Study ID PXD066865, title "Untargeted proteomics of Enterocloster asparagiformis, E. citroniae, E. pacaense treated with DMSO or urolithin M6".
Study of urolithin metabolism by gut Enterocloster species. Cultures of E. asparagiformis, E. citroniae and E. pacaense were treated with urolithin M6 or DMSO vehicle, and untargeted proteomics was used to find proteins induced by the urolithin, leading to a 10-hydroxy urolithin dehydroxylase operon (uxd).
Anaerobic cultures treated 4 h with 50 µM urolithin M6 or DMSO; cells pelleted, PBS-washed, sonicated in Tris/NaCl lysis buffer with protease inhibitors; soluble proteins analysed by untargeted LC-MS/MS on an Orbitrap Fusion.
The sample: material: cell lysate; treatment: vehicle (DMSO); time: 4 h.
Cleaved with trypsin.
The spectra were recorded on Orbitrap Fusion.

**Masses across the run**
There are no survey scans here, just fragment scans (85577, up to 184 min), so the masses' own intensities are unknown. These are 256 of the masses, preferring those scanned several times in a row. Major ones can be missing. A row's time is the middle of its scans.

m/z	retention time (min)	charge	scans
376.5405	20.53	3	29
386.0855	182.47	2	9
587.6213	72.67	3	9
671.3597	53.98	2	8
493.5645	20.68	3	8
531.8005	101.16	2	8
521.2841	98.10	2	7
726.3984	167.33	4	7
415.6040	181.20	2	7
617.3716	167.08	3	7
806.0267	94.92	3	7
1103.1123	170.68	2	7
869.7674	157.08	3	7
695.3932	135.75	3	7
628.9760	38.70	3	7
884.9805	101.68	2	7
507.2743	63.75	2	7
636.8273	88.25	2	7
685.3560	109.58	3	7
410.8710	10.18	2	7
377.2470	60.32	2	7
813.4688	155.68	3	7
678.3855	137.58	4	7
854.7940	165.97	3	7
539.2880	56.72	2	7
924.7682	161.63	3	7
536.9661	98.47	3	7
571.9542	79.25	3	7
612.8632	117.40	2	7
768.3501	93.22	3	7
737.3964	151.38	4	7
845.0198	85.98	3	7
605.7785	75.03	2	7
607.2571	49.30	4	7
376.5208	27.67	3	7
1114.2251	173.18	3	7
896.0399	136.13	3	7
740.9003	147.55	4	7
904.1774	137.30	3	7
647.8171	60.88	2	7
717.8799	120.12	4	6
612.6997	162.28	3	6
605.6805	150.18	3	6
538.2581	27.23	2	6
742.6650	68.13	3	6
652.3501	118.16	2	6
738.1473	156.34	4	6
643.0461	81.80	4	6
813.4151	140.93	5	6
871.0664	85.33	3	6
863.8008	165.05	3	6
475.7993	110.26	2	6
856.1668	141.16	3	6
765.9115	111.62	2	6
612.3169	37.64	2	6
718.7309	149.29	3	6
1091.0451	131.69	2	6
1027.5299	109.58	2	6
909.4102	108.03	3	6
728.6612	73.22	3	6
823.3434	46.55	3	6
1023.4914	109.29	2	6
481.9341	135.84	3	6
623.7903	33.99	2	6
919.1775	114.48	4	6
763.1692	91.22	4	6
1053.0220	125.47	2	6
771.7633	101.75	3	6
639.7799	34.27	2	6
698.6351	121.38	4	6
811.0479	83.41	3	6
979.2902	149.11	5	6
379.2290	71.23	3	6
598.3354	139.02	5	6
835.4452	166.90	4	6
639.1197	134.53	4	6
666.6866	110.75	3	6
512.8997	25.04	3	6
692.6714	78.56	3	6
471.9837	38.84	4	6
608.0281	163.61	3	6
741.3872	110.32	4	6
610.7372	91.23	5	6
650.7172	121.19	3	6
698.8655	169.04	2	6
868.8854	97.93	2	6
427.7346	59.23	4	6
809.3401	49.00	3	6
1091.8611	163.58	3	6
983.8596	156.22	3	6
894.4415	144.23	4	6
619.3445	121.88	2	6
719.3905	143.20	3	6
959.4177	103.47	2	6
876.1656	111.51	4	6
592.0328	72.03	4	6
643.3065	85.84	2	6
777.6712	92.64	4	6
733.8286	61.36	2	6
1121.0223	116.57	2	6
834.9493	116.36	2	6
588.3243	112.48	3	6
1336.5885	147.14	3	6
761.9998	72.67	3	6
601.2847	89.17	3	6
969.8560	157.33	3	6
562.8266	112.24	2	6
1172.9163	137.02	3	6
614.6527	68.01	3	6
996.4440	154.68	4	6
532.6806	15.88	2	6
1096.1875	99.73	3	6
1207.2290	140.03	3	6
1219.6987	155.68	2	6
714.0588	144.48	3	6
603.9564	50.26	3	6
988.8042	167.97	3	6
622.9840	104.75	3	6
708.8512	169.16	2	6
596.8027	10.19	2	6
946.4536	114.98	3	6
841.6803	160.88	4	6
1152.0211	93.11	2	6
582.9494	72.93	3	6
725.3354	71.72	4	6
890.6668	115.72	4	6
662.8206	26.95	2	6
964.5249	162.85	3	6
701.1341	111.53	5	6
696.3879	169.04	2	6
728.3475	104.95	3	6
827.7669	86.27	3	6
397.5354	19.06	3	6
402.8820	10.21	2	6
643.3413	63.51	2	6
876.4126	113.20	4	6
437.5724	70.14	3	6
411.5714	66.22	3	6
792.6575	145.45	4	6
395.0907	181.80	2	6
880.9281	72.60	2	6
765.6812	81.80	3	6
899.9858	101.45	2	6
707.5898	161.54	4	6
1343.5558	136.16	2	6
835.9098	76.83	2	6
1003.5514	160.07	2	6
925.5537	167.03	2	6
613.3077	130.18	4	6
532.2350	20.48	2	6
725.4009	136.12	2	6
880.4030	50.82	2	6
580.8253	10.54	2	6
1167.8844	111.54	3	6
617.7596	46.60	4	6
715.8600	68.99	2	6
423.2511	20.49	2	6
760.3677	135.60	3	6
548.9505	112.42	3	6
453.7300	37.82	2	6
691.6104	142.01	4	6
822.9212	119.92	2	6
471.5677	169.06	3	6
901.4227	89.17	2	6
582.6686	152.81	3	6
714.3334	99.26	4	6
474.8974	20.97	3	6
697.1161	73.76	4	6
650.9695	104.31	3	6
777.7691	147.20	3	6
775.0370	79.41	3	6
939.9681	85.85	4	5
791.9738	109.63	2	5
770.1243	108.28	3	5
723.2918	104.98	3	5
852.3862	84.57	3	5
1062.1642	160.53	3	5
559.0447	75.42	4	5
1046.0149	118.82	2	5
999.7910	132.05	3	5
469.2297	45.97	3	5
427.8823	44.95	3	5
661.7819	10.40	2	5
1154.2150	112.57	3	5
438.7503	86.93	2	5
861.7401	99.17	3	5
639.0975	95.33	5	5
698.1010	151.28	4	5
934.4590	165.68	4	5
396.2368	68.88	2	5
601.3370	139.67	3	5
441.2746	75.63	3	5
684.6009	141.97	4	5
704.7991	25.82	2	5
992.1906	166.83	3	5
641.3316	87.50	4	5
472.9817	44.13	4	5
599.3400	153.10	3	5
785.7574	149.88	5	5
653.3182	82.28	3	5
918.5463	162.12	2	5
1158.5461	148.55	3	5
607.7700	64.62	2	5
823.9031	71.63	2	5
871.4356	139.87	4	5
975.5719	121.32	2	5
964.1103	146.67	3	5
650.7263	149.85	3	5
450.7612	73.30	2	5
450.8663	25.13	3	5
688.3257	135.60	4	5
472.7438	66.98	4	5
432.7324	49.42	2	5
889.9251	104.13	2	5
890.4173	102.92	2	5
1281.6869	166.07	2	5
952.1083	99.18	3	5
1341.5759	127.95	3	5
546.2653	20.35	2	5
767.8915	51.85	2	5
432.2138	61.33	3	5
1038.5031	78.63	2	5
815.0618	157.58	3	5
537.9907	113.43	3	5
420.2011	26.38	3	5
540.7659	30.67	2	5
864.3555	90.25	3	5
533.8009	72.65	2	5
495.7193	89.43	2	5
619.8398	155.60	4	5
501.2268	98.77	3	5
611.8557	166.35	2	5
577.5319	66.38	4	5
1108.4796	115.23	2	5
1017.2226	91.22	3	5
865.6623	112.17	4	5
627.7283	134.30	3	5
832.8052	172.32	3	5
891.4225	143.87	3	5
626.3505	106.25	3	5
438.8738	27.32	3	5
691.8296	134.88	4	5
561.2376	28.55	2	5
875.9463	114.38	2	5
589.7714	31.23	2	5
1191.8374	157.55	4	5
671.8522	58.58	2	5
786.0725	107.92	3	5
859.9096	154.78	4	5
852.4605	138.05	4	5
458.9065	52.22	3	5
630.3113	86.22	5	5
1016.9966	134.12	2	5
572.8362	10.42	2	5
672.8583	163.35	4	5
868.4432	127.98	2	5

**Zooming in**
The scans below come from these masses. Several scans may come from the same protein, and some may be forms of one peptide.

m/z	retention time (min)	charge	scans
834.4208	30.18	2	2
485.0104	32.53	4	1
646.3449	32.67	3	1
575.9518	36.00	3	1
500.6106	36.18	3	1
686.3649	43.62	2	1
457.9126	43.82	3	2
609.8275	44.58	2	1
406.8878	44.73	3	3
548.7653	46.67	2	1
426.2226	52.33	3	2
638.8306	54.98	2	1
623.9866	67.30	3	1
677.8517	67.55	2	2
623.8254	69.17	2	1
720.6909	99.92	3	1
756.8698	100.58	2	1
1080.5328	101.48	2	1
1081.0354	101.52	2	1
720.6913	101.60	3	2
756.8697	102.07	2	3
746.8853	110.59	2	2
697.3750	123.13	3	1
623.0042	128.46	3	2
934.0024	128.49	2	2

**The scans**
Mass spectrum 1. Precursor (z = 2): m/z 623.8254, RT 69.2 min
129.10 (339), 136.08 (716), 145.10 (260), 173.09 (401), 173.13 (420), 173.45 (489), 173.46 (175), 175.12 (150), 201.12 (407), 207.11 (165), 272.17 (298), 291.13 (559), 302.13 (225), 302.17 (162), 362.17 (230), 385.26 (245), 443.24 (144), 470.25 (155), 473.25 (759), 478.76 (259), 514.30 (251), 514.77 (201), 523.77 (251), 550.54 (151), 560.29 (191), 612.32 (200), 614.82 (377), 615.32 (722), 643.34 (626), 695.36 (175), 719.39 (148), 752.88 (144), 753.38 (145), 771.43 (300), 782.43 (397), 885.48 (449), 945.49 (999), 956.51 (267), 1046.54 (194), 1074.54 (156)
Labelled peaks: y(1) = 175.12 | y(2) = 272.17 | y(3) = 385.26 | y(4) = 514.30 | y(5) = 643.34 | y(6) = 771.43 | y(7) = 885.48 | y(7)^2 = 443.24 | y(8) = 956.51 | y(8)^2 = 478.76 | y(9)^2 = 560.29 | b(2) = 291.13 | b(3) = 362.17 | y(8)-NH3^2 = 470.25 | prec-H2O^2 = 614.82 | imm(Y) = 136.08
Match: [Formyl]-VYANKEELPR (90%)

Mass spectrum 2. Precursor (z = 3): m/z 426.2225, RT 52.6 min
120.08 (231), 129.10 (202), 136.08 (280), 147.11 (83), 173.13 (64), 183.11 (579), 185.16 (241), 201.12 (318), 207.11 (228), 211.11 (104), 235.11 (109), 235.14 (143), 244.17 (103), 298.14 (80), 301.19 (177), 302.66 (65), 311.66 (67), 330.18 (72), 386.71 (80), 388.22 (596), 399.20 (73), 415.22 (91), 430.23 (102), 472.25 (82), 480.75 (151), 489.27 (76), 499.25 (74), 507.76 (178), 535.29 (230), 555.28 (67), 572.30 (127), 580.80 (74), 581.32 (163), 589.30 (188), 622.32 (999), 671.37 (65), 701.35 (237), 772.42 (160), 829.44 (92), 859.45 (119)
Labelled peaks: none
Match: unassigned

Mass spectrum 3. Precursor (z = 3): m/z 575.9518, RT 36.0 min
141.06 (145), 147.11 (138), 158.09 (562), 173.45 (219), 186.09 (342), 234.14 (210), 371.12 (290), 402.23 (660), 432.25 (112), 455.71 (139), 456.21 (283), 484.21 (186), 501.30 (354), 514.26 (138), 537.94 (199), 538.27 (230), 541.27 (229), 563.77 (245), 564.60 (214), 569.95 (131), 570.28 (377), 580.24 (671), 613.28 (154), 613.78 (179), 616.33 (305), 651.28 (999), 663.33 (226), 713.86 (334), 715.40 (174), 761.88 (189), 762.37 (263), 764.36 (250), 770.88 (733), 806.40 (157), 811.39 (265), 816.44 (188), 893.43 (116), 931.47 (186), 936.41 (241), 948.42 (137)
Labelled peaks: y(1) = 147.11 | y(2) = 234.14 | y(4) = 402.23 | y(5) = 501.30 | y(6) = 616.33 | y(7) = 715.40 | y(8) = 816.44 | y(9) = 931.47 | y(12)^2 = 663.33 | y(13)^2 = 713.86 | y(14)^2 = 770.88 | y(14)^3 = 514.26 | y(15)^2 = 806.40 | y(15)^3 = 537.94 | b(2) = 186.09 | b(8)^2 = 455.71 | b(11)^2 = 613.28 | y(14)-H2O^2 = 761.88 | y(14)-NH3^2 = 762.37 | a(2) = 158.09 | prec-H2O^3 = 569.95 | prec-NH3^3 = 570.28 | b(11)^2 iso1 = 613.78
Match: NANTAK[Carboxymethyl]HDTVDVPASK (60%); alternatively other (40%)

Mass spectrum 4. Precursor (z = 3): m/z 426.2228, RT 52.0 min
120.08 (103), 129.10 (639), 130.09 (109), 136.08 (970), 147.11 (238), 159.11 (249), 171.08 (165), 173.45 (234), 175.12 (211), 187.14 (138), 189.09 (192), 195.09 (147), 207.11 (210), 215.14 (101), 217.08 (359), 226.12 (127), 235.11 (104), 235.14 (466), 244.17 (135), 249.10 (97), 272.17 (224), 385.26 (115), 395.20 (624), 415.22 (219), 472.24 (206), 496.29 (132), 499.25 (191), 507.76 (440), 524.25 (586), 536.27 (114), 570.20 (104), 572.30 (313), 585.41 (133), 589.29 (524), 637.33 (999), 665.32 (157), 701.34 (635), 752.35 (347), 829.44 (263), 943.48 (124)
Labelled peaks: none
Match: none found

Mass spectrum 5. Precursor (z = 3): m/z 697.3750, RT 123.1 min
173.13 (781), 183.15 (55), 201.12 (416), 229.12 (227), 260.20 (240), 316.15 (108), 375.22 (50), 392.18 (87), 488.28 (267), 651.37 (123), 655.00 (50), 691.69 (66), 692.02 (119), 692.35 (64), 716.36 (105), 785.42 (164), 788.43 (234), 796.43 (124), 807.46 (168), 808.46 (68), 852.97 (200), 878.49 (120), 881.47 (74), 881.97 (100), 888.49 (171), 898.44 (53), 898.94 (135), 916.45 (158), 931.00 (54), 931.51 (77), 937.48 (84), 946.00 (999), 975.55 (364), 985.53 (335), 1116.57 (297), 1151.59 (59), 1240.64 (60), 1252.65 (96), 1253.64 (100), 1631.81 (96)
Labelled peaks: none
Match: unassigned
Some peaks fit a peptide that may have been co-isolated: TVDALSRLEMPAGVYIDIK (3+, m/z 697.71): b(2) = 201.12 | y(2) = 260.20 | b(3) = 316.15 | y(3) = 375.22 | y(5) = 651.37 | y(7) = 807.46 | y(8) = 878.49 | y(9) = 975.55 | b(9) = 985.53 | b(10) = 1116.57

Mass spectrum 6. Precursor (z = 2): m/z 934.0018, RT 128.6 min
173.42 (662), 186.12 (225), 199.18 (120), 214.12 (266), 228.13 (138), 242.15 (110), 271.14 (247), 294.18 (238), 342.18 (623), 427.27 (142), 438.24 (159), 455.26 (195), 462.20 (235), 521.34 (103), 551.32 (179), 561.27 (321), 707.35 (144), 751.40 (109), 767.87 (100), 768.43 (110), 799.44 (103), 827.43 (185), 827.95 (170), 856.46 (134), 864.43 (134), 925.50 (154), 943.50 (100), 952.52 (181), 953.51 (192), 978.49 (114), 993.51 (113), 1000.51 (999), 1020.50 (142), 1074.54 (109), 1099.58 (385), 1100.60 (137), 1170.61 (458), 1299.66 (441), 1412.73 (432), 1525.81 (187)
Labelled peaks: y(2) = 294.18 | y(4) = 521.34 | y(6) = 799.44 | y(7) = 856.46 | y(8) = 943.50 | y(9) = 1000.51 | y(10) = 1099.58 | y(11) = 1170.61 | y(12) = 1299.66 | y(13) = 1412.73 | y(14) = 1525.81 | y(16)^2 = 827.43 | b(2) = 214.12 | b(3) = 271.14 | b(4) = 342.18 | b(5) = 455.26 | b(8) = 768.43 | b(5)-NH3 = 438.24 | b(6)-NH3 = 551.32 | b(8)-NH3 = 751.40 | a(2) = 186.12 | a(5) = 427.27 | prec-NH3^2 = 925.50 | internal VGA = 228.13 | internal GAI = 242.15
Match: NVGAILEAVGSGYDKVFK (99%)

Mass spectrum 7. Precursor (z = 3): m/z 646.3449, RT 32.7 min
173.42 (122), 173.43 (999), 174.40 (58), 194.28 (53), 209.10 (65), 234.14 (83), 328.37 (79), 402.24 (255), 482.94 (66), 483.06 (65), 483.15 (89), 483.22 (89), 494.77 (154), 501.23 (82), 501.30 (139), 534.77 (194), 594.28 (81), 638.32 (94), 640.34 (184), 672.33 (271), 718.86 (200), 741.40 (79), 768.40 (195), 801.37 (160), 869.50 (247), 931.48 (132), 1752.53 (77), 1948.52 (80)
Labelled peaks: y(2) = 234.14 | y(4) = 402.24 | y(5) = 501.30 | y(9) = 931.48 | y(10)^2 = 534.77 | b(7) = 741.40 | b(8) = 869.50 | b(13)^2 = 718.86 | b(14)^2 = 768.40 | b(9)-H2O^2 = 494.77 | prec-H2O^3 = 640.34
Match: IRNANTAKHDTVDVPASK (90%)

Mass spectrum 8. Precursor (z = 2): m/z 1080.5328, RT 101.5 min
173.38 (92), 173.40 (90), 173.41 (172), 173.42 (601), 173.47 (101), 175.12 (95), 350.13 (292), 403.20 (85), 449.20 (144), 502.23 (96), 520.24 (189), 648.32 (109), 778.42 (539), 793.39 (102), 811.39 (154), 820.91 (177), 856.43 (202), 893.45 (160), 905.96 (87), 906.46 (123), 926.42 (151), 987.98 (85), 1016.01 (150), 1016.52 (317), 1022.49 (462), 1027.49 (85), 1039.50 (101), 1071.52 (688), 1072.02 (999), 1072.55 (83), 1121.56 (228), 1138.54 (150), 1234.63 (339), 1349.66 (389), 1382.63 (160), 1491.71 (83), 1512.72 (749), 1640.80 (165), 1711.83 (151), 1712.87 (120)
Labelled peaks: y(1) = 175.12 | y(7) = 778.42 | y(8) = 893.45 | y(9) = 1022.49 | y(10) = 1121.56 | y(11) = 1234.63 | y(12) = 1349.66 | y(13) = 1512.72 | y(14) = 1640.80 | y(14)^2 = 820.91 | y(15) = 1711.83 | y(15)^2 = 856.43 | y(16)^2 = 905.96 | y(18)^2 = 1016.01 | b(3) = 350.13 | b(4) = 449.20 | b(5) = 520.24 | b(6) = 648.32 | b(7) = 811.39 | b(8) = 926.42 | b(9) = 1039.50 | b(12) = 1382.63 | b(5)-H2O = 502.23 | b(7)-H2O = 793.39 | prec-H2O^2 = 1071.52 | prec-NH3^2 = 1072.02 | y(16)^2 iso1 = 906.46 | y(18)^2 iso1 = 1016.52
Match: EGYVAKYDLVEDGGFQTIR (99%)

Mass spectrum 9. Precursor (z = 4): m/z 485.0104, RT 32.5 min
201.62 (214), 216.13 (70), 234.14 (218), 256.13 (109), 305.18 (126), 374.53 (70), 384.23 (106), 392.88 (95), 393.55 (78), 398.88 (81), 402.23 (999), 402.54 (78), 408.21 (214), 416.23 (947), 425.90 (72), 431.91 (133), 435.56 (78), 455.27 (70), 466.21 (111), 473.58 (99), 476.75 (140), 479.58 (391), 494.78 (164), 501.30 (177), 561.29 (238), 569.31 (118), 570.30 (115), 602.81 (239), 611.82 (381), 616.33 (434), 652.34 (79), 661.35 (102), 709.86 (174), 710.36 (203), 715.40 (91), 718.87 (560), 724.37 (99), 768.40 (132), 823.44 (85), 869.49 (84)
The same neutral mass as scan 7, in a different charge state and at about the same time. The peaks in common include that scan's b(8), b(13)^2, b(14)^2, y(2), y(4) and y(5).
Labelled peaks: y(2) = 234.14 | y(3) = 305.18 | y(4) = 402.23 | y(4)^2 = 201.62 | y(5) = 501.30 | y(6) = 616.33 | y(7) = 715.40 | b(4) = 455.27 | b(5) = 569.31 | b(8) = 869.49 | b(10)^2 = 561.29 | b(10)^3 = 374.53 | b(11)^2 = 611.82 | b(11)^3 = 408.21 | b(12)^2 = 661.35 | b(13)^2 = 718.87 | b(13)^3 = 479.58 | b(14)^2 = 768.40 | y(2)-H2O = 216.13 | b(7)-NH3 = 724.37 | b(9)-H2O^2 = 494.78 | b(11)-H2O^2 = 602.81 | b(13)-H2O^2 = 709.86 | b(13)-NH3^2 = 710.36 | internal PAS = 256.13
Match: IRNANTAKHDTVDVPASK (99%)

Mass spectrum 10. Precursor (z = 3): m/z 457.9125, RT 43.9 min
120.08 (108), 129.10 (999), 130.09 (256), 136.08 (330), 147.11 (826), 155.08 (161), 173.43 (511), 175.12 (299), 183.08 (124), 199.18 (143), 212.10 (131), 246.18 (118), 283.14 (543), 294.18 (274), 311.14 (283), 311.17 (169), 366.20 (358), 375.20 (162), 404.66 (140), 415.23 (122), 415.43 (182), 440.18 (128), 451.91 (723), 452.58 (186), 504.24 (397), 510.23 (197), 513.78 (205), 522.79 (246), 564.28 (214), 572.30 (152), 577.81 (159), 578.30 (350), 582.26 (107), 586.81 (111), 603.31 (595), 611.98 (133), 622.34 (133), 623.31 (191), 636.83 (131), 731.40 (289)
Labelled peaks: y(1) = 175.12 | y(3) = 375.20 | y(4) = 504.24 | y(5) = 603.31 | y(6) = 731.40 | y(6)^2 = 366.20 | y(9)^2 = 522.79 | y(10)^2 = 586.81 | y(11)^2 = 622.34 | y(11)^3 = 415.23 | y(9)-H2O^2 = 513.78 | y(10)-H2O^2 = 577.81 | y(10)-NH3^2 = 578.30 | b(2)-NH3 = 183.08 | b(3)-NH3 = 311.14 | b(4)-NH3 = 440.18 | b(5)-H2O = 510.23 | b(6)-H2O = 623.31 | prec-H2O^3 = 451.91
Match: QAQEAIKVEAER (99%)

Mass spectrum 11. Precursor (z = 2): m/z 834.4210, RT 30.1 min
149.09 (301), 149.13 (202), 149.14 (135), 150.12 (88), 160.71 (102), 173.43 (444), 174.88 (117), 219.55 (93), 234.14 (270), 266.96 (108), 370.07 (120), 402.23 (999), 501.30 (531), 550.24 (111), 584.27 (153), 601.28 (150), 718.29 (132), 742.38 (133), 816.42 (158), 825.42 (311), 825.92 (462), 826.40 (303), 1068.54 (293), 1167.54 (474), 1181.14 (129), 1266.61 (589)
Compared with scan 9, this peptide measures about 269.19 Da lighter. Recurring here: scan 9's y(2), y(4) and y(5). Moved by the same mass, divided by the ion's charge: scan 9's b(13)^2 to 584.27 (b(11)^2 here).
Labelled peaks: y(2) = 234.14 | y(4) = 402.23 | y(5) = 501.30 | y(10) = 1068.54 | b(11) = 1167.54 | b(11)^2 = 584.27 | b(12) = 1266.61 | prec-H2O^2 = 825.42 | prec-NH3^2 = 825.92
Match: NANTAKHDTVDVPASK (90%)

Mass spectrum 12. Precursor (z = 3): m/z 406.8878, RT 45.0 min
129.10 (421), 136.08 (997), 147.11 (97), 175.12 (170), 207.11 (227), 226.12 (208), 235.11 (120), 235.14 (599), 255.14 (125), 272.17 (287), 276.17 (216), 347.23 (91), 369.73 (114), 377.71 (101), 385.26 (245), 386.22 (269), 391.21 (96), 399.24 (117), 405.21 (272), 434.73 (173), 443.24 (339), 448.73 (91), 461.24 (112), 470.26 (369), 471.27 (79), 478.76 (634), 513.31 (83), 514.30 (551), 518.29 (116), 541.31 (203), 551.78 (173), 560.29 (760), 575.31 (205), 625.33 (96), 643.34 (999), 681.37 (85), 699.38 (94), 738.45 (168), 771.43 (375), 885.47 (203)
Compared with scan 1, this peptide measures about 27.99 Da lighter. Shared peaks include that scan's y(3), y(4), y(5), y(6), y(7), y(7)^2, y(8)^2 and y(9)^2.
Labelled peaks: y(1) = 175.12 | y(2) = 272.17 | y(3) = 385.26 | y(4) = 514.30 | y(5) = 643.34 | y(6) = 771.43 | y(6)^2 = 386.22 | y(7) = 885.47 | y(7)^2 = 443.24 | y(8)^2 = 478.76 | y(9)^2 = 560.29 | y(2)-NH3 = 255.14 | y(5)-H2O = 625.33 | y(6)-NH3^2 = 377.71 | y(7)-NH3^2 = 434.73 | y(9)-NH3^2 = 551.78 | a(2) = 235.14 | internal YA-CO = 207.11 | internal YA = 235.11 | imm(Y) = 136.08
Match: VYANKEELPR (99%)

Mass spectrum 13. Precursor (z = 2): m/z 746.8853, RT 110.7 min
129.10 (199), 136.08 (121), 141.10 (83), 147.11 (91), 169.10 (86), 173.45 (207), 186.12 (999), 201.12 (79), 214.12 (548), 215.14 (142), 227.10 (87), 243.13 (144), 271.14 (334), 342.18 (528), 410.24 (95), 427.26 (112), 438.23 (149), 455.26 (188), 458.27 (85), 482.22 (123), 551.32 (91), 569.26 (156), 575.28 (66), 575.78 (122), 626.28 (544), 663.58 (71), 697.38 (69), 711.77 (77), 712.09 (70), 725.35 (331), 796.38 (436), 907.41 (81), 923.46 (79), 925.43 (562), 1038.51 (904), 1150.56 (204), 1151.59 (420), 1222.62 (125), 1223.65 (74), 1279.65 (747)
Relative to scan 6, this peptide measures about 374.23 Da lighter. Shared peaks include that scan's b(2), b(3), b(4) and b(5). Shifted by that mass: scan 6's y(4) to 147.11 (y(1) here), y(7) to 482.22 (y(4) here), y(8) to 569.26 (y(5) here), y(9) to 626.28 (y(6) here), y(10) to 725.35 (y(7) here).
Labelled peaks: y(1) = 147.11 | y(4) = 482.22 | y(5) = 569.26 | y(6) = 626.28 | y(7) = 725.35 | y(8) = 796.38 | y(9) = 925.43 | y(10) = 1038.51 | y(11) = 1151.59 | y(12) = 1222.62 | y(13) = 1279.65 | b(2) = 214.12 | b(3) = 271.14 | b(4) = 342.18 | b(5) = 455.26 | b(7) = 697.38 | y(1)-H2O = 129.10 | y(9)-H2O = 907.41 | b(5)-NH3 = 438.23 | b(6)-NH3 = 551.32 | a(2) = 186.12 | a(5) = 427.26 | internal LE-CO = 215.14 | internal LE = 243.13 | imm(Y) = 136.08
Match: NVGAILEAVGSGYDK (99%)

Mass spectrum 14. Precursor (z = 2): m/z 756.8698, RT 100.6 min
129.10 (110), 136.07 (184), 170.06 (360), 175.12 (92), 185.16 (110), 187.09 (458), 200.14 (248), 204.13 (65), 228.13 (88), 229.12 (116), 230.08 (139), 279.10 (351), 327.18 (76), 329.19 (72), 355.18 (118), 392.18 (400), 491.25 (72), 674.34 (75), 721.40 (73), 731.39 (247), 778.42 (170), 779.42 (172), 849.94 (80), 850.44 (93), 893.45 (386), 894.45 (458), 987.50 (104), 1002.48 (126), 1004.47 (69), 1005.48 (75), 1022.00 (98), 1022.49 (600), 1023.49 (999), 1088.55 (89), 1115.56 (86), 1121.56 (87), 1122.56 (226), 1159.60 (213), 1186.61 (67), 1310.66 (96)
Compared with scan 8, this peptide measures about 647.33 Da lighter. Recurring here: that scan's y(1), y(7), y(8), y(9) and y(10). Shifted by that mass: that scan's b(8) to 279.10 (b(2) here), b(9) to 392.18 (b(3) here).
Labelled peaks: y(1) = 175.12 | y(6) = 721.40 | y(7) = 778.42 | y(8) = 893.45 | y(9) = 1022.49 | y(10) = 1121.56 | b(2) = 279.10 | b(3) = 392.18 | b(4) = 491.25 | y(9)-H2O = 1004.47 | internal DGG = 230.08 | imm(Y) = 136.07 | y(7) iso1 = 779.42 | y(9)-H2O iso1 = 1005.48
Match: YDLVEDGGFQTIR (99%)

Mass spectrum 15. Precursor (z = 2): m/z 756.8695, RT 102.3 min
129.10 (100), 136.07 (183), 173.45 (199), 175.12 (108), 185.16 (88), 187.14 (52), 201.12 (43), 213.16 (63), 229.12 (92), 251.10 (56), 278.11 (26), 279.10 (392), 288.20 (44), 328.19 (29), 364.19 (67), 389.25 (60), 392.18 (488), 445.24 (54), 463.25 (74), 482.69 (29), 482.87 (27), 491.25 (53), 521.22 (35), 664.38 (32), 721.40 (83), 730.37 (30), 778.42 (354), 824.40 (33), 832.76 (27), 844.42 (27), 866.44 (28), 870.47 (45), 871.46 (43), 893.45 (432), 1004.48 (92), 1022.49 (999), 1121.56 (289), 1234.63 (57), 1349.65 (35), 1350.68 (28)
Same precursor as scan 14, but 2 min later. Shared peaks include scan 14's b(3), b(4), y(1), y(6), y(7), y(8), y(9) and y(10).
Labelled peaks: y(1) = 175.12 | y(2) = 288.20 | y(3) = 389.25 | y(5) = 664.38 | y(6) = 721.40 | y(7) = 778.42 | y(8) = 893.45 | y(9) = 1022.49 | y(10) = 1121.56 | y(11) = 1234.63 | b(2) = 279.10 | b(3) = 392.18 | b(4) = 491.25 | y(9)-H2O = 1004.48 | a(2) = 251.10 | a(3) = 364.19 | a(4) = 463.25 | internal LV-CO = 185.16 | internal DL-CO = 201.12 | internal LV = 213.16 | internal DL = 229.12 | internal DLV = 328.19 | imm(Y) = 136.07
Match: YDLVEDGGFQTIR (99%)

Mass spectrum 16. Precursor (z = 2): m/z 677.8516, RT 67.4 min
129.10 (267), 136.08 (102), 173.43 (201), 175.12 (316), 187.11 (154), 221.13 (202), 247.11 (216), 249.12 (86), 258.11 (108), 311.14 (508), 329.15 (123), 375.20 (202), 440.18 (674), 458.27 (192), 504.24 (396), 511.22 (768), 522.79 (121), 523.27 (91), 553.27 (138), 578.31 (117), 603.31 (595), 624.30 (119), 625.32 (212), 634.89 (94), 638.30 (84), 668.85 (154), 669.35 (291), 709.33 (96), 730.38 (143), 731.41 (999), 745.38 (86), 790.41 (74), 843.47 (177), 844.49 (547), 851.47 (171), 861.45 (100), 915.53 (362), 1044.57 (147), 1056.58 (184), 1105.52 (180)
Compared with scan 10, the neutral mass is about 17.03 Da lighter. Recurring here: scan 10's y(1), y(3), y(4), y(5), y(6) and y(9)^2.
Labelled peaks: y(1) = 175.12 | y(3) = 375.20 | y(4) = 504.24 | y(5) = 603.31 | y(6) = 731.41 | y(7) = 844.49 | y(8) = 915.53 | y(8)^2 = 458.27 | y(9) = 1044.57 | y(9)^2 = 522.79 | b(3) = 311.14 | b(4) = 440.18 | b(5) = 511.22 | b(6) = 624.30 | b(8) = 851.47 | y(10)-NH3^2 = 578.31 | prec-H2O^2 = 668.85 | prec-NH3^2 = 669.35 | internal QE = 258.11 | internal AQE = 329.15
Match: [Gln->pyro-Glu]-QAQEAIKVEAER (99%)

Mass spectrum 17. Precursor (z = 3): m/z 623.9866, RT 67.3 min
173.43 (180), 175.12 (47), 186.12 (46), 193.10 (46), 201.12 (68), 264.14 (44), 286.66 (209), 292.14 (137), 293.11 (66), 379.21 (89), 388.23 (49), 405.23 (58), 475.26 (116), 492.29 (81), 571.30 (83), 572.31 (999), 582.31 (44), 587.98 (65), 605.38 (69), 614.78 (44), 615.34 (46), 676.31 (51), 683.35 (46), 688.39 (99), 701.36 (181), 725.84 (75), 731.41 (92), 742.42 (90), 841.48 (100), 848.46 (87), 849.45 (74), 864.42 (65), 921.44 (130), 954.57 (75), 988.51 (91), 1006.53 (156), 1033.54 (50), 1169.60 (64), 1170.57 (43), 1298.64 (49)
Labelled peaks: y(1) = 175.12 | y(4) = 388.23 | y(5) = 475.26 | y(6) = 572.31 | y(6)^2 = 286.66 | y(7) = 701.36 | y(8) = 864.42 | y(9) = 921.44 | b(3) = 379.21 | b(4) = 492.29 | b(5) = 605.38 | b(7) = 848.46 | b(9) = 1006.53 | b(10) = 1169.60 | b(11) = 1298.64 | b(9)-H2O = 988.51 | internal YE = 293.11
Match: IQHIINETGYEPSAAAR (99%)

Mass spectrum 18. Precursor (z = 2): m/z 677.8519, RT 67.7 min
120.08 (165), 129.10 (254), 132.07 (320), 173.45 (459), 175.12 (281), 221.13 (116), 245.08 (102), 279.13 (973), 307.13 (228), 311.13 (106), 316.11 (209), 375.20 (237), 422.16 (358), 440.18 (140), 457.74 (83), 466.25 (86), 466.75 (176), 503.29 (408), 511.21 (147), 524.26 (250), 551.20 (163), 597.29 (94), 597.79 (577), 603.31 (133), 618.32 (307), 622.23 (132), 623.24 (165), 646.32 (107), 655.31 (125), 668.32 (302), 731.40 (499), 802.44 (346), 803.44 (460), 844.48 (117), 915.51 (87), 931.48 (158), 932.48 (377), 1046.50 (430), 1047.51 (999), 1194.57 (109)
The same precursor as scan 16 and at about the same time. Recurring here: scan 16's b(3), b(4), b(5), y(1), y(3), y(5), y(6) and y(7).
Labelled peaks: y(1) = 175.12 | y(3) = 375.20 | y(5) = 603.31 | y(6) = 731.40 | y(7) = 844.48 | b(3) = 311.13 | b(4) = 440.18 | b(5) = 511.21
Match: [Gln->pyro-Glu]-QAQEAIKVEAER (99%)

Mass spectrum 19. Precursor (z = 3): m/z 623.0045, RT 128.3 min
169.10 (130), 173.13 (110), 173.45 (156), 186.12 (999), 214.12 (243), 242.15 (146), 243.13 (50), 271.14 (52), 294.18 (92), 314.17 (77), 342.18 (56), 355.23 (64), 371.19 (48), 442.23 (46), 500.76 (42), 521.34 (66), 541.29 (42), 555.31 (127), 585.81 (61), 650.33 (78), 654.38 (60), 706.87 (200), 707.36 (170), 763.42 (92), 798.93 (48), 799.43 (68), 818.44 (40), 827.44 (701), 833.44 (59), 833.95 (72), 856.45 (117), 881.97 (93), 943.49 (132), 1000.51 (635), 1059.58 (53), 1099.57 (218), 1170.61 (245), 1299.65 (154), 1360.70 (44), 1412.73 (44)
Same neutral mass as scan 6, at another charge and at about the same time. Recurring here: that scan's y(7), y(8), y(9), y(10), y(11), y(12), y(13) and y(16)^2.
Labelled peaks: y(2) = 294.18 | y(4) = 521.34 | y(6) = 799.43 | y(7) = 856.45 | y(8) = 943.49 | y(9) = 1000.51 | y(9)^2 = 500.76 | y(10) = 1099.57 | y(11) = 1170.61 | y(11)^2 = 585.81 | y(12) = 1299.65 | y(12)^2 = 650.33 | y(13) = 1412.73 | y(13)^2 = 706.87 | y(14)^2 = 763.42 | y(15)^2 = 798.93 | y(16)^2 = 827.44 | b(2) = 214.12 | b(3) = 271.14 | b(4) = 342.18 | y(16)-H2O^2 = 818.44 | a(2) = 186.12 | internal GAI = 242.15 | internal LE = 243.13 | internal LEA = 314.17 | internal GAIL = 355.23
Match: NVGAILEAVGSGYDKVFK (99%)

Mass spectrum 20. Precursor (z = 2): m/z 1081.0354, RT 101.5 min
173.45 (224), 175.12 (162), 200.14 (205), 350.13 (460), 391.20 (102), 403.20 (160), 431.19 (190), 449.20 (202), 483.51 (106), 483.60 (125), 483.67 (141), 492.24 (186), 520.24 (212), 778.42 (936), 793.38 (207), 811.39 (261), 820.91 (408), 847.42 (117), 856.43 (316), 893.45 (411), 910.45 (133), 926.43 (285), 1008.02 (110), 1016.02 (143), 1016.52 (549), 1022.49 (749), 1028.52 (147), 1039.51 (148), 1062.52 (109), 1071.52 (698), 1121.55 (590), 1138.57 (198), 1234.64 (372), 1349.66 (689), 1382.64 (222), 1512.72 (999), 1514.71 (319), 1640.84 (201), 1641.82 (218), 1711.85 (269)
Labelled peaks: y(1) = 175.12 | y(7) = 778.42 | y(8) = 893.45 | y(9) = 1022.49 | y(10) = 1121.55 | y(11) = 1234.64 | y(12) = 1349.66 | y(13) = 1512.72 | y(14) = 1640.84 | y(14)^2 = 820.91 | y(15) = 1711.85 | y(15)^2 = 856.43 | y(18)^2 = 1016.02 | b(3) = 350.13 | b(4) = 449.20 | b(5) = 520.24 | b(7) = 811.39 | b(8) = 926.43 | b(9) = 1039.51 | b(10) = 1138.57 | b(12) = 1382.64 | y(15)-H2O^2 = 847.42 | b(4)-H2O = 431.19 | b(7)-H2O = 793.38 | a(5) = 492.24 | prec-H2O^2 = 1071.52 | internal AK = 200.14 | internal GYVA = 391.20 | y(18)^2 iso1 = 1016.52
Match: EGYVAKYDLVEDGGFQTIR selected as M+1 (99%)

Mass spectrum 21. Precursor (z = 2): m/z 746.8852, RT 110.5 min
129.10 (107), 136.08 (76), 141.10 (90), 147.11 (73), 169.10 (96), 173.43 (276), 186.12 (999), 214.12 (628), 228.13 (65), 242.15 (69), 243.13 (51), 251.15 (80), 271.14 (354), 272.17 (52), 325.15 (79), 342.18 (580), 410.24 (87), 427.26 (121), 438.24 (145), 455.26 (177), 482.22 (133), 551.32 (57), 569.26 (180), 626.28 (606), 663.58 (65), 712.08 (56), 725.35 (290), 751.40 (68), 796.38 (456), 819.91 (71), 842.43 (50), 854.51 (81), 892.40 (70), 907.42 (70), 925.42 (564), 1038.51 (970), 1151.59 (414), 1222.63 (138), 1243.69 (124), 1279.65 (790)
The same precursor as scan 13 and at about the same time. The peaks in common include scan 13's y(6), y(7), y(8), y(9), y(10), y(11), y(12) and y(13).
Labelled peaks: y(1) = 147.11 | y(4) = 482.22 | y(5) = 569.26 | y(6) = 626.28 | y(7) = 725.35 | y(8) = 796.38 | y(9) = 925.42 | y(10) = 1038.51 | y(11) = 1151.59 | y(12) = 1222.63 | y(13) = 1279.65 | b(2) = 214.12 | b(3) = 271.14 | b(4) = 342.18 | b(5) = 455.26 | y(1)-H2O = 129.10 | y(9)-H2O = 907.42 | b(4)-NH3 = 325.15 | b(5)-NH3 = 438.24 | b(6)-NH3 = 551.32 | b(8)-NH3 = 751.40 | a(2) = 186.12 | a(5) = 427.26 | internal VGA = 228.13 | internal GAI = 242.15 | internal LE = 243.13 | imm(Y) = 136.08
Match: NVGAILEAVGSGYDK (99%)

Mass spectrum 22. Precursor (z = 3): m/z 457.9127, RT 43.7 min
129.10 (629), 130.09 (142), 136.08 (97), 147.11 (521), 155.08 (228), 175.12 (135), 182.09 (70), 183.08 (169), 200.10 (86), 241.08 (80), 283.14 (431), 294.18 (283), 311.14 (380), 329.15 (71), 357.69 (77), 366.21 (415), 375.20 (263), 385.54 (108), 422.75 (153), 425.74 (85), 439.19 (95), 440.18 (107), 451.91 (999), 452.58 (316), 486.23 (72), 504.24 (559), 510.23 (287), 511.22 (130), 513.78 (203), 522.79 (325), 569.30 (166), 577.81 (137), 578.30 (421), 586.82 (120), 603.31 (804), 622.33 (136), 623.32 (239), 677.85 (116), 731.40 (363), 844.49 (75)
The same precursor as scan 10 and at about the same time. Shared peaks include that scan's y(3), y(4), y(5), y(6), y(6)^2, y(9)^2, y(10)^2 and y(11)^2.
Labelled peaks: y(1) = 175.12 | y(3) = 375.20 | y(4) = 504.24 | y(5) = 603.31 | y(6) = 731.40 | y(6)^2 = 366.21 | y(7) = 844.49 | y(7)^2 = 422.75 | y(9)^2 = 522.79 | y(10)^2 = 586.82 | y(11)^2 = 622.33 | b(2) = 200.10 | y(4)-H2O = 486.23 | y(6)-NH3^2 = 357.69 | y(9)-H2O^2 = 513.78 | y(10)-H2O^2 = 577.81 | y(10)-NH3^2 = 578.30 | b(2)-H2O = 182.09 | b(2)-NH3 = 183.08 | b(3)-NH3 = 311.14 | b(4)-H2O = 439.19 | b(4)-NH3 = 440.18 | b(5)-H2O = 510.23 | b(5)-NH3 = 511.22 | b(6)-H2O = 623.32 | b(8)-H2O^2 = 425.74 | prec-H2O^3 = 451.91 | internal AQE = 329.15
Match: QAQEAIKVEAER (99%)

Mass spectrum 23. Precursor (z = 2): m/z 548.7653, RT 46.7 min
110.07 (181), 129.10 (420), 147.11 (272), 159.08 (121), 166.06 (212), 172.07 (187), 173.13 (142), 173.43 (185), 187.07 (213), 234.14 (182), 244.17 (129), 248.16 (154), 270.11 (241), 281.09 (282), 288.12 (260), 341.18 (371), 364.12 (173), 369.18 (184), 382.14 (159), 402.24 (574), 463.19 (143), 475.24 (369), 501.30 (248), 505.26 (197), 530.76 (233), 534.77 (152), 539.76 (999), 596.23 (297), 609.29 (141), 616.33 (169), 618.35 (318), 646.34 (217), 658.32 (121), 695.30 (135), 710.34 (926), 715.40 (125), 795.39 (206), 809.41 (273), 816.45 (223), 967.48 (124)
Relative to scan 11, the neutral mass is about 571.31 Da lighter. Shared peaks include that scan's y(2), y(4) and y(5). Moved by the same mass: scan 11's b(11) to 596.23 (b(5) here), b(12) to 695.30 (b(6) here).
Labelled peaks: y(1) = 147.11 | y(2) = 234.14 | y(4) = 402.24 | y(5) = 501.30 | y(6) = 616.33 | y(7) = 715.40 | y(8) = 816.45 | b(1) = 166.06 | b(2) = 281.09 | b(3) = 382.14 | b(5) = 596.23 | b(6) = 695.30 | y(1)-H2O = 129.10 | b(3)-H2O = 364.12 | b(4)-H2O = 463.19 | prec-H2O^2 = 539.76 | internal AS = 159.08 | imm(H) = 110.07
Match: [Formyl]-HDTVDVPASK (90%)

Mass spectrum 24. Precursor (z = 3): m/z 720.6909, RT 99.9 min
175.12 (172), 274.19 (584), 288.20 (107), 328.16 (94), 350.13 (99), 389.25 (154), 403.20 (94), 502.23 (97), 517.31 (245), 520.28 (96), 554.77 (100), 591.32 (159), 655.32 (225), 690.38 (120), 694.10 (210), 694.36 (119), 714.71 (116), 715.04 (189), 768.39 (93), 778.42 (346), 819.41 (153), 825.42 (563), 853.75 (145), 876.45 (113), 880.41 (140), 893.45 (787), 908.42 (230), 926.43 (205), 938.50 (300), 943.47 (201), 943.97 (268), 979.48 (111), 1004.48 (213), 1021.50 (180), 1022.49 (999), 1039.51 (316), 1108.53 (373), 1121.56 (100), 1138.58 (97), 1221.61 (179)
The same neutral mass as scan 8, at another charge, but 2 min earlier. Recurring here: scan 8's b(3), b(8), b(9), y(1), y(7), y(8), y(9) and y(10).
Labelled peaks: y(1) = 175.12 | y(2) = 288.20 | y(3) = 389.25 | y(4) = 517.31 | y(7) = 778.42 | y(8) = 893.45 | y(9) = 1022.49 | y(10) = 1121.56 | b(3) = 350.13 | b(8) = 926.43 | b(9) = 1039.51 | b(10) = 1138.58 | y(9)-H2O = 1004.48 | b(5)-H2O = 502.23 | b(8)-H2O = 908.42 | b(9)-H2O = 1021.50 | internal KYDL = 520.28
Match: EGYVAKYDLVEDGGFQTIR (99%)
Probable second peptide in the scan: GTLHLNDEVEIIGIHEDVR (3+, m/z 720.37): y(2) = 274.19 | y(5) = 655.32 | y(7) = 825.42 | b(8) = 880.41 | y(8) = 938.50 | b(10) = 1108.53 | b(11) = 1221.61

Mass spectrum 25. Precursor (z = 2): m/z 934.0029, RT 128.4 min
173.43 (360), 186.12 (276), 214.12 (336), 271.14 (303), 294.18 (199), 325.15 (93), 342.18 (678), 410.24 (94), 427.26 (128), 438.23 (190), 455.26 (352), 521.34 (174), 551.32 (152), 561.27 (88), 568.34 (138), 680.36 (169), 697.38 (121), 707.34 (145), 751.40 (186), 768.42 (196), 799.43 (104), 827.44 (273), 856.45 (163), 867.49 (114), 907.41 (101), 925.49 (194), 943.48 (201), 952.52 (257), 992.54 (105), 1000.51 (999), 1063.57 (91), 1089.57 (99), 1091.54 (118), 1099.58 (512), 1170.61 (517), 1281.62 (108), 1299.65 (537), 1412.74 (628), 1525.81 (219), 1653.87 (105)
The same neutral mass as scan 19, in a different charge state and at about the same time. Shared peaks include that scan's y(7), y(8), y(9), y(10), y(11), y(12), y(13) and y(16)^2.
Labelled peaks: y(2) = 294.18 | y(4) = 521.34 | y(6) = 799.43 | y(7) = 856.45 | y(8) = 943.48 | y(9) = 1000.51 | y(10) = 1099.58 | y(11) = 1170.61 | y(12) = 1299.65 | y(13) = 1412.74 | y(14) = 1525.81 | y(16) = 1653.87 | y(16)^2 = 827.44 | b(2) = 214.12 | b(3) = 271.14 | b(4) = 342.18 | b(5) = 455.26 | b(6) = 568.34 | b(7) = 697.38 | b(8) = 768.42 | b(9) = 867.49 | b(4)-NH3 = 325.15 | b(5)-NH3 = 438.23 | b(6)-NH3 = 551.32 | b(7)-NH3 = 680.36 | b(8)-NH3 = 751.40 | a(2) = 186.12 | a(5) = 427.26 | prec-NH3^2 = 925.49
Match: NVGAILEAVGSGYDKVFK (99%)

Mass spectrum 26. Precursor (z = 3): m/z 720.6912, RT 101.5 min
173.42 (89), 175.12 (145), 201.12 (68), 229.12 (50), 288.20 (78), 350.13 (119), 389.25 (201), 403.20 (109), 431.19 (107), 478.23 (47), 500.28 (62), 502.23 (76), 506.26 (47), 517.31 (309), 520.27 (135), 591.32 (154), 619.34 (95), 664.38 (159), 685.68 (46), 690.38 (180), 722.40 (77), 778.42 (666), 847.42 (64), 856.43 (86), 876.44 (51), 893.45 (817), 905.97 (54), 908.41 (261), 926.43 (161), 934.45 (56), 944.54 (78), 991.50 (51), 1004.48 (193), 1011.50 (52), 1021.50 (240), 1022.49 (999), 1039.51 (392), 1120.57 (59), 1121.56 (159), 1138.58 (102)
Same neutral mass as scan 8, in a different charge state and at about the same time. Shared peaks include that scan's b(9), y(1), y(7), y(8), y(9), y(10), y(15)^2 and y(16)^2.
Labelled peaks: y(1) = 175.12 | y(2) = 288.20 | y(3) = 389.25 | y(4) = 517.31 | y(5) = 664.38 | y(7) = 778.42 | y(8) = 893.45 | y(9) = 1022.49 | y(10) = 1121.56 | y(15)^2 = 856.43 | y(16)^2 = 905.97 | b(3) = 350.13 | b(8) = 926.43 | b(9) = 1039.51 | b(10) = 1138.58 | y(4)-NH3 = 500.28 | y(9)-H2O = 1004.48 | b(4)-H2O = 431.19 | b(5)-H2O = 502.23 | b(8)-H2O = 908.41 | b(9)-H2O = 1021.50 | b(10)-H2O = 1120.57 | internal DL-CO = 201.12 | internal DL = 229.12 | internal AKYD = 478.23
Match: EGYVAKYDLVEDGGFQTIR (99%)

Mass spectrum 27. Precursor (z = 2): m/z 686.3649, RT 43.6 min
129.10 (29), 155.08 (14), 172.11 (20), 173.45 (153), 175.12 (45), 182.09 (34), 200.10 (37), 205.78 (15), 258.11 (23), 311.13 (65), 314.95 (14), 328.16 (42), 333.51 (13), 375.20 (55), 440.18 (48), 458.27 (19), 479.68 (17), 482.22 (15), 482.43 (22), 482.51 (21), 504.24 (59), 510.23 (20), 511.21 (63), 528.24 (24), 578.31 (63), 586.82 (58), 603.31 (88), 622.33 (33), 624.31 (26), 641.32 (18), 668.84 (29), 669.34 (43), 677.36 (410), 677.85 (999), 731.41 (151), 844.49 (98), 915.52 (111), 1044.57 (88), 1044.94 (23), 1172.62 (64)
The same neutral mass as scan 10, at another charge and at about the same time. Recurring here: scan 10's y(1), y(3), y(4), y(5), y(6), y(10)^2 and y(11)^2.
Labelled peaks: y(1) = 175.12 | y(3) = 375.20 | y(4) = 504.24 | y(5) = 603.31 | y(6) = 731.41 | y(7) = 844.49 | y(8) = 915.52 | y(8)^2 = 458.27 | y(9) = 1044.57 | y(10) = 1172.62 | y(10)^2 = 586.82 | y(11)^2 = 622.33 | b(2) = 200.10 | b(3) = 328.16 | b(5) = 528.24 | b(6) = 641.32 | y(10)-NH3^2 = 578.31 | b(2)-H2O = 182.09 | b(3)-NH3 = 311.13 | b(4)-NH3 = 440.18 | b(5)-H2O = 510.23 | b(5)-NH3 = 511.21 | a(2) = 172.11 | prec-H2O^2 = 677.36 | prec-NH3^2 = 677.85 | internal QE = 258.11
Match: QAQEAIKVEAER (99%)

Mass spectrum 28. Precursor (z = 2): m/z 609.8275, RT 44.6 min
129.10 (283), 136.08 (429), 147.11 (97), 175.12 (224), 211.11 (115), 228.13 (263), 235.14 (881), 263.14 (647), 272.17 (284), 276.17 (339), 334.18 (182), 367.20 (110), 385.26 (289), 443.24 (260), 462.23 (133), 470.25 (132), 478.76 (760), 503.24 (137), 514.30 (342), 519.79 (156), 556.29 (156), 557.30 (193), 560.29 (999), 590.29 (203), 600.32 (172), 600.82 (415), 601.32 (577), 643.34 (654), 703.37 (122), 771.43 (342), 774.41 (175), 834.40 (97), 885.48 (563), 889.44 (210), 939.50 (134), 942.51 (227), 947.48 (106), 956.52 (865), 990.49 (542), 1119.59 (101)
Same neutral mass as scan 12, in a different charge state and at about the same time. Recurring here: scan 12's y(3), y(4), y(5), y(6), y(7), y(7)^2, y(8)^2 and y(9)^2.
Labelled peaks: y(1) = 175.12 | y(2) = 272.17 | y(3) = 385.26 | y(4) = 514.30 | y(5) = 643.34 | y(6) = 771.43 | y(7) = 885.48 | y(7)^2 = 443.24 | y(8) = 956.52 | y(8)^2 = 478.76 | y(9) = 1119.59 | y(9)^2 = 560.29 | b(2) = 263.14 | b(3) = 334.18 | b(7) = 834.40 | b(8) = 947.48 | y(8)-NH3 = 939.50 | y(8)-NH3^2 = 470.25 | a(2) = 235.14 | prec-H2O^2 = 600.82 | prec-NH3^2 = 601.32 | imm(Y) = 136.08
Match: VYANKEELPR (99%)

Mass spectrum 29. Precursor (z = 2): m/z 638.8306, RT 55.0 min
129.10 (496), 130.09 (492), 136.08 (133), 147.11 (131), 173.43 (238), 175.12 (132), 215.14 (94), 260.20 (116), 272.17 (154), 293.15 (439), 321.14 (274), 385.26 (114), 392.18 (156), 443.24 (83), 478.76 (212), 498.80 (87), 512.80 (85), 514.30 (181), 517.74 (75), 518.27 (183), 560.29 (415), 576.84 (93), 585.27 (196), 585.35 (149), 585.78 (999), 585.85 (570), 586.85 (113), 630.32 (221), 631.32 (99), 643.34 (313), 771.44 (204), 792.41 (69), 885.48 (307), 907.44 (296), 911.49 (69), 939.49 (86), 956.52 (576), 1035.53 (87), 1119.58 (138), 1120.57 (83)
Labelled peaks: none
Match: no reliable match

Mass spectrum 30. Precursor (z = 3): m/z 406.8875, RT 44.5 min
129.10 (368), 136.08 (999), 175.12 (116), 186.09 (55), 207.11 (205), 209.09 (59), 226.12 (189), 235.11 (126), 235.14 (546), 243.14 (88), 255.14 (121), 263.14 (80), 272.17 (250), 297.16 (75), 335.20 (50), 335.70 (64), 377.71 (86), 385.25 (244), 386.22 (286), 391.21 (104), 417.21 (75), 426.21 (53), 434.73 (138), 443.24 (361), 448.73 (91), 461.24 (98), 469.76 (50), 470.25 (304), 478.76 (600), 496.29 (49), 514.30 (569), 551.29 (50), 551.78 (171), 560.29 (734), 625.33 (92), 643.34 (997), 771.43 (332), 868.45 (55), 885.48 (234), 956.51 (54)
Same neutral mass as scan 28, at another charge and at about the same time. Shared peaks include that scan's y(4), y(5), y(6), y(7), y(7)^2, y(8), y(8)^2 and y(9)^2.
Labelled peaks: y(1) = 175.12 | y(2) = 272.17 | y(3) = 385.25 | y(4) = 514.30 | y(5) = 643.34 | y(6) = 771.43 | y(6)^2 = 386.22 | y(7) = 885.48 | y(7)^2 = 443.24 | y(8) = 956.51 | y(8)^2 = 478.76 | y(9)^2 = 560.29 | b(2) = 263.14 | y(2)-NH3 = 255.14 | y(4)-H2O = 496.29 | y(5)-H2O = 625.33 | y(6)-NH3^2 = 377.71 | y(7)-NH3 = 868.45 | y(7)-NH3^2 = 434.73 | y(8)-H2O^2 = 469.76 | y(8)-NH3^2 = 470.25 | y(9)-H2O^2 = 551.29 | y(9)-NH3^2 = 551.78 | a(2) = 235.14 | internal AN = 186.09 | internal YA-CO = 207.11 | internal YA = 235.11 | internal NK = 243.14 | imm(Y) = 136.08
Match: VYANKEELPR (99%)

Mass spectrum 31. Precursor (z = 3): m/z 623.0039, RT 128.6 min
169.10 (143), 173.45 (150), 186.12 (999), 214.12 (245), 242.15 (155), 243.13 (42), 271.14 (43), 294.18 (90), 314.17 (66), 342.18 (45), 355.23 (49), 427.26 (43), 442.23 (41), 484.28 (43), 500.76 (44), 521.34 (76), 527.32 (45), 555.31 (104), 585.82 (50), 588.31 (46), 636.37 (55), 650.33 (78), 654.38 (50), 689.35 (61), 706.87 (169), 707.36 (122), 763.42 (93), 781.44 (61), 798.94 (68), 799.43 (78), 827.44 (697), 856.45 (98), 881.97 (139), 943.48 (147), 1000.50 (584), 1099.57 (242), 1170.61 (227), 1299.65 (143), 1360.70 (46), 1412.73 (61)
The same neutral mass as scan 6, at another charge and at about the same time. The peaks in common include scan 6's y(7), y(8), y(9), y(10), y(11), y(12), y(13) and y(16)^2.
Labelled peaks: y(2) = 294.18 | y(4) = 521.34 | y(5) = 636.37 | y(6) = 799.43 | y(7) = 856.45 | y(8) = 943.48 | y(9) = 1000.50 | y(9)^2 = 500.76 | y(10) = 1099.57 | y(11) = 1170.61 | y(11)^2 = 585.82 | y(12) = 1299.65 | y(12)^2 = 650.33 | y(13) = 1412.73 | y(13)^2 = 706.87 | y(14)^2 = 763.42 | y(15)^2 = 798.94 | y(16)^2 = 827.44 | b(2) = 214.12 | b(3) = 271.14 | b(4) = 342.18 | a(2) = 186.12 | internal GAI = 242.15 | internal LE = 243.13 | internal LEA = 314.17 | internal GAIL = 355.23
Match: NVGAILEAVGSGYDKVFK (99%)

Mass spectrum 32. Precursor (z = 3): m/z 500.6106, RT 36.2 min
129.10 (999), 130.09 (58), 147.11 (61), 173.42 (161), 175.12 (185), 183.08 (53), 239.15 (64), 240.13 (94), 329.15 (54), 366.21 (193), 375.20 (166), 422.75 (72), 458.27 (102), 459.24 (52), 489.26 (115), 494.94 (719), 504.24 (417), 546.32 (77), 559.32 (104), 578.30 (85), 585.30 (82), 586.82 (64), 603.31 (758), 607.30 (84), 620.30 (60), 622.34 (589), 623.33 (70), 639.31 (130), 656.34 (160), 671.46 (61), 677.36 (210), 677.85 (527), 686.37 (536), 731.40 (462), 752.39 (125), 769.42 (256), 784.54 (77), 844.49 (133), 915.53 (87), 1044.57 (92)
Compared with scan 22, the neutral mass is about 128.09 Da heavier. The peaks in common include scan 22's y(4), y(5), y(6), y(6)^2, y(7), y(7)^2, y(10)^2 and y(11)^2.
Labelled peaks: y(1) = 175.12 | y(3) = 375.20 | y(4) = 504.24 | y(5) = 603.31 | y(6) = 731.40 | y(6)^2 = 366.21 | y(7) = 844.49 | y(7)^2 = 422.75 | y(8) = 915.53 | y(8)^2 = 458.27 | y(9) = 1044.57 | y(10)^2 = 586.82 | y(11)^2 = 622.34 | y(12)^2 = 686.37 | b(5) = 585.30 | b(6) = 656.34 | b(7) = 769.42 | y(10)-NH3^2 = 578.30 | y(12)-H2O^2 = 677.36 | y(12)-NH3^2 = 677.85 | b(2)-H2O = 239.15 | b(2)-NH3 = 240.13 | b(6)-NH3 = 639.31 | b(7)-NH3 = 752.39 | prec-NH3^3 = 494.94 | internal AQE = 329.15
Match: KQAQEAIKVEAER (99%)

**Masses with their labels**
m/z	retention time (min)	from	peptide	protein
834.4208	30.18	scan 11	NANTAKHDTVDVPASK	rpsH
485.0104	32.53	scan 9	IRNANTAKHDTVDVPASK	rpsH
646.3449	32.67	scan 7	IRNANTAKHDTVDVPASK	rpsH
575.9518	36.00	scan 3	NANTAK[Carboxymethyl]HDTVDVPASK (uncertain)	rpsH, if the peptide is right
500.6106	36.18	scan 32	KQAQEAIKVEAER	Uncharacterized protein (C0D9G3)
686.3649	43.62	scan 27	QAQEAIKVEAER	Uncharacterized protein (C0D9G3)
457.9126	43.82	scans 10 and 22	QAQEAIKVEAER	Uncharacterized protein (C0D9G3)
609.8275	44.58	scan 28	VYANKEELPR	rpsH
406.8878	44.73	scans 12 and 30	VYANKEELPR	rpsH
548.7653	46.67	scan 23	[Formyl]-HDTVDVPASK	rpsH
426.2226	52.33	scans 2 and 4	unknown	-
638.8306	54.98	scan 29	unknown	-
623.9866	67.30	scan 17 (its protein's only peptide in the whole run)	IQHIINETGYEPSAAAR	DNA-binding LacI/PurR family transcriptional regulator (A0A3E2VD39) (rests on one peptide)
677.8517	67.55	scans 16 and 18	[Gln->pyro-Glu]-QAQEAIKVEAER	Uncharacterized protein (C0D9G3)
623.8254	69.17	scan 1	[Formyl]-VYANKEELPR	rpsH
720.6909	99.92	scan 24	EGYVAKYDLVEDGGFQTIR	rpsH
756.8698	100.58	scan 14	YDLVEDGGFQTIR	rpsH
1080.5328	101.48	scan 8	EGYVAKYDLVEDGGFQTIR	rpsH
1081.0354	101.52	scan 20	EGYVAKYDLVEDGGFQTIR selected as M+1	rpsH
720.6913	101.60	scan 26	EGYVAKYDLVEDGGFQTIR	rpsH
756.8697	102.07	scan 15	YDLVEDGGFQTIR	rpsH
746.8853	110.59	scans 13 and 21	NVGAILEAVGSGYDK	Putative endoribonuclease L-PSP (C0CTF0)
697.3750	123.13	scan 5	unknown	-
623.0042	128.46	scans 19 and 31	NVGAILEAVGSGYDKVFK	Putative endoribonuclease L-PSP (C0CTF0)
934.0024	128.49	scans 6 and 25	NVGAILEAVGSGYDKVFK	Putative endoribonuclease L-PSP (C0CTF0)

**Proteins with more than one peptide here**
- Scans 1, 7, 8, 9, 11, 12, 14, 15, 20, 23, 24, 26, 28 and 30: 6 peptides of Small ribosomal subunit protein uS8 (rpsH, C0CVH3, [Clostridium] asparagiforme). These scans cover residues 14-31, 43-61 and 88-97 of its 133 residues. Scan 3 may belong here too.
- Scans 6, 13, 19, 21, 25 and 31: 2 peptides of Putative endoribonuclease L-PSP (CLOSTASPAR_00248, C0CTF0, [Clostridium] asparagiforme). These scans cover residues 55-72 of its 122 residues.
- Scans 10, 16, 18, 22, 27 and 32: 2 peptides of Uncharacterized protein (CLOSTASPAR_05913, C0D9G3, [Clostridium] asparagiforme). These scans cover residues 18-30 of its 35 residues.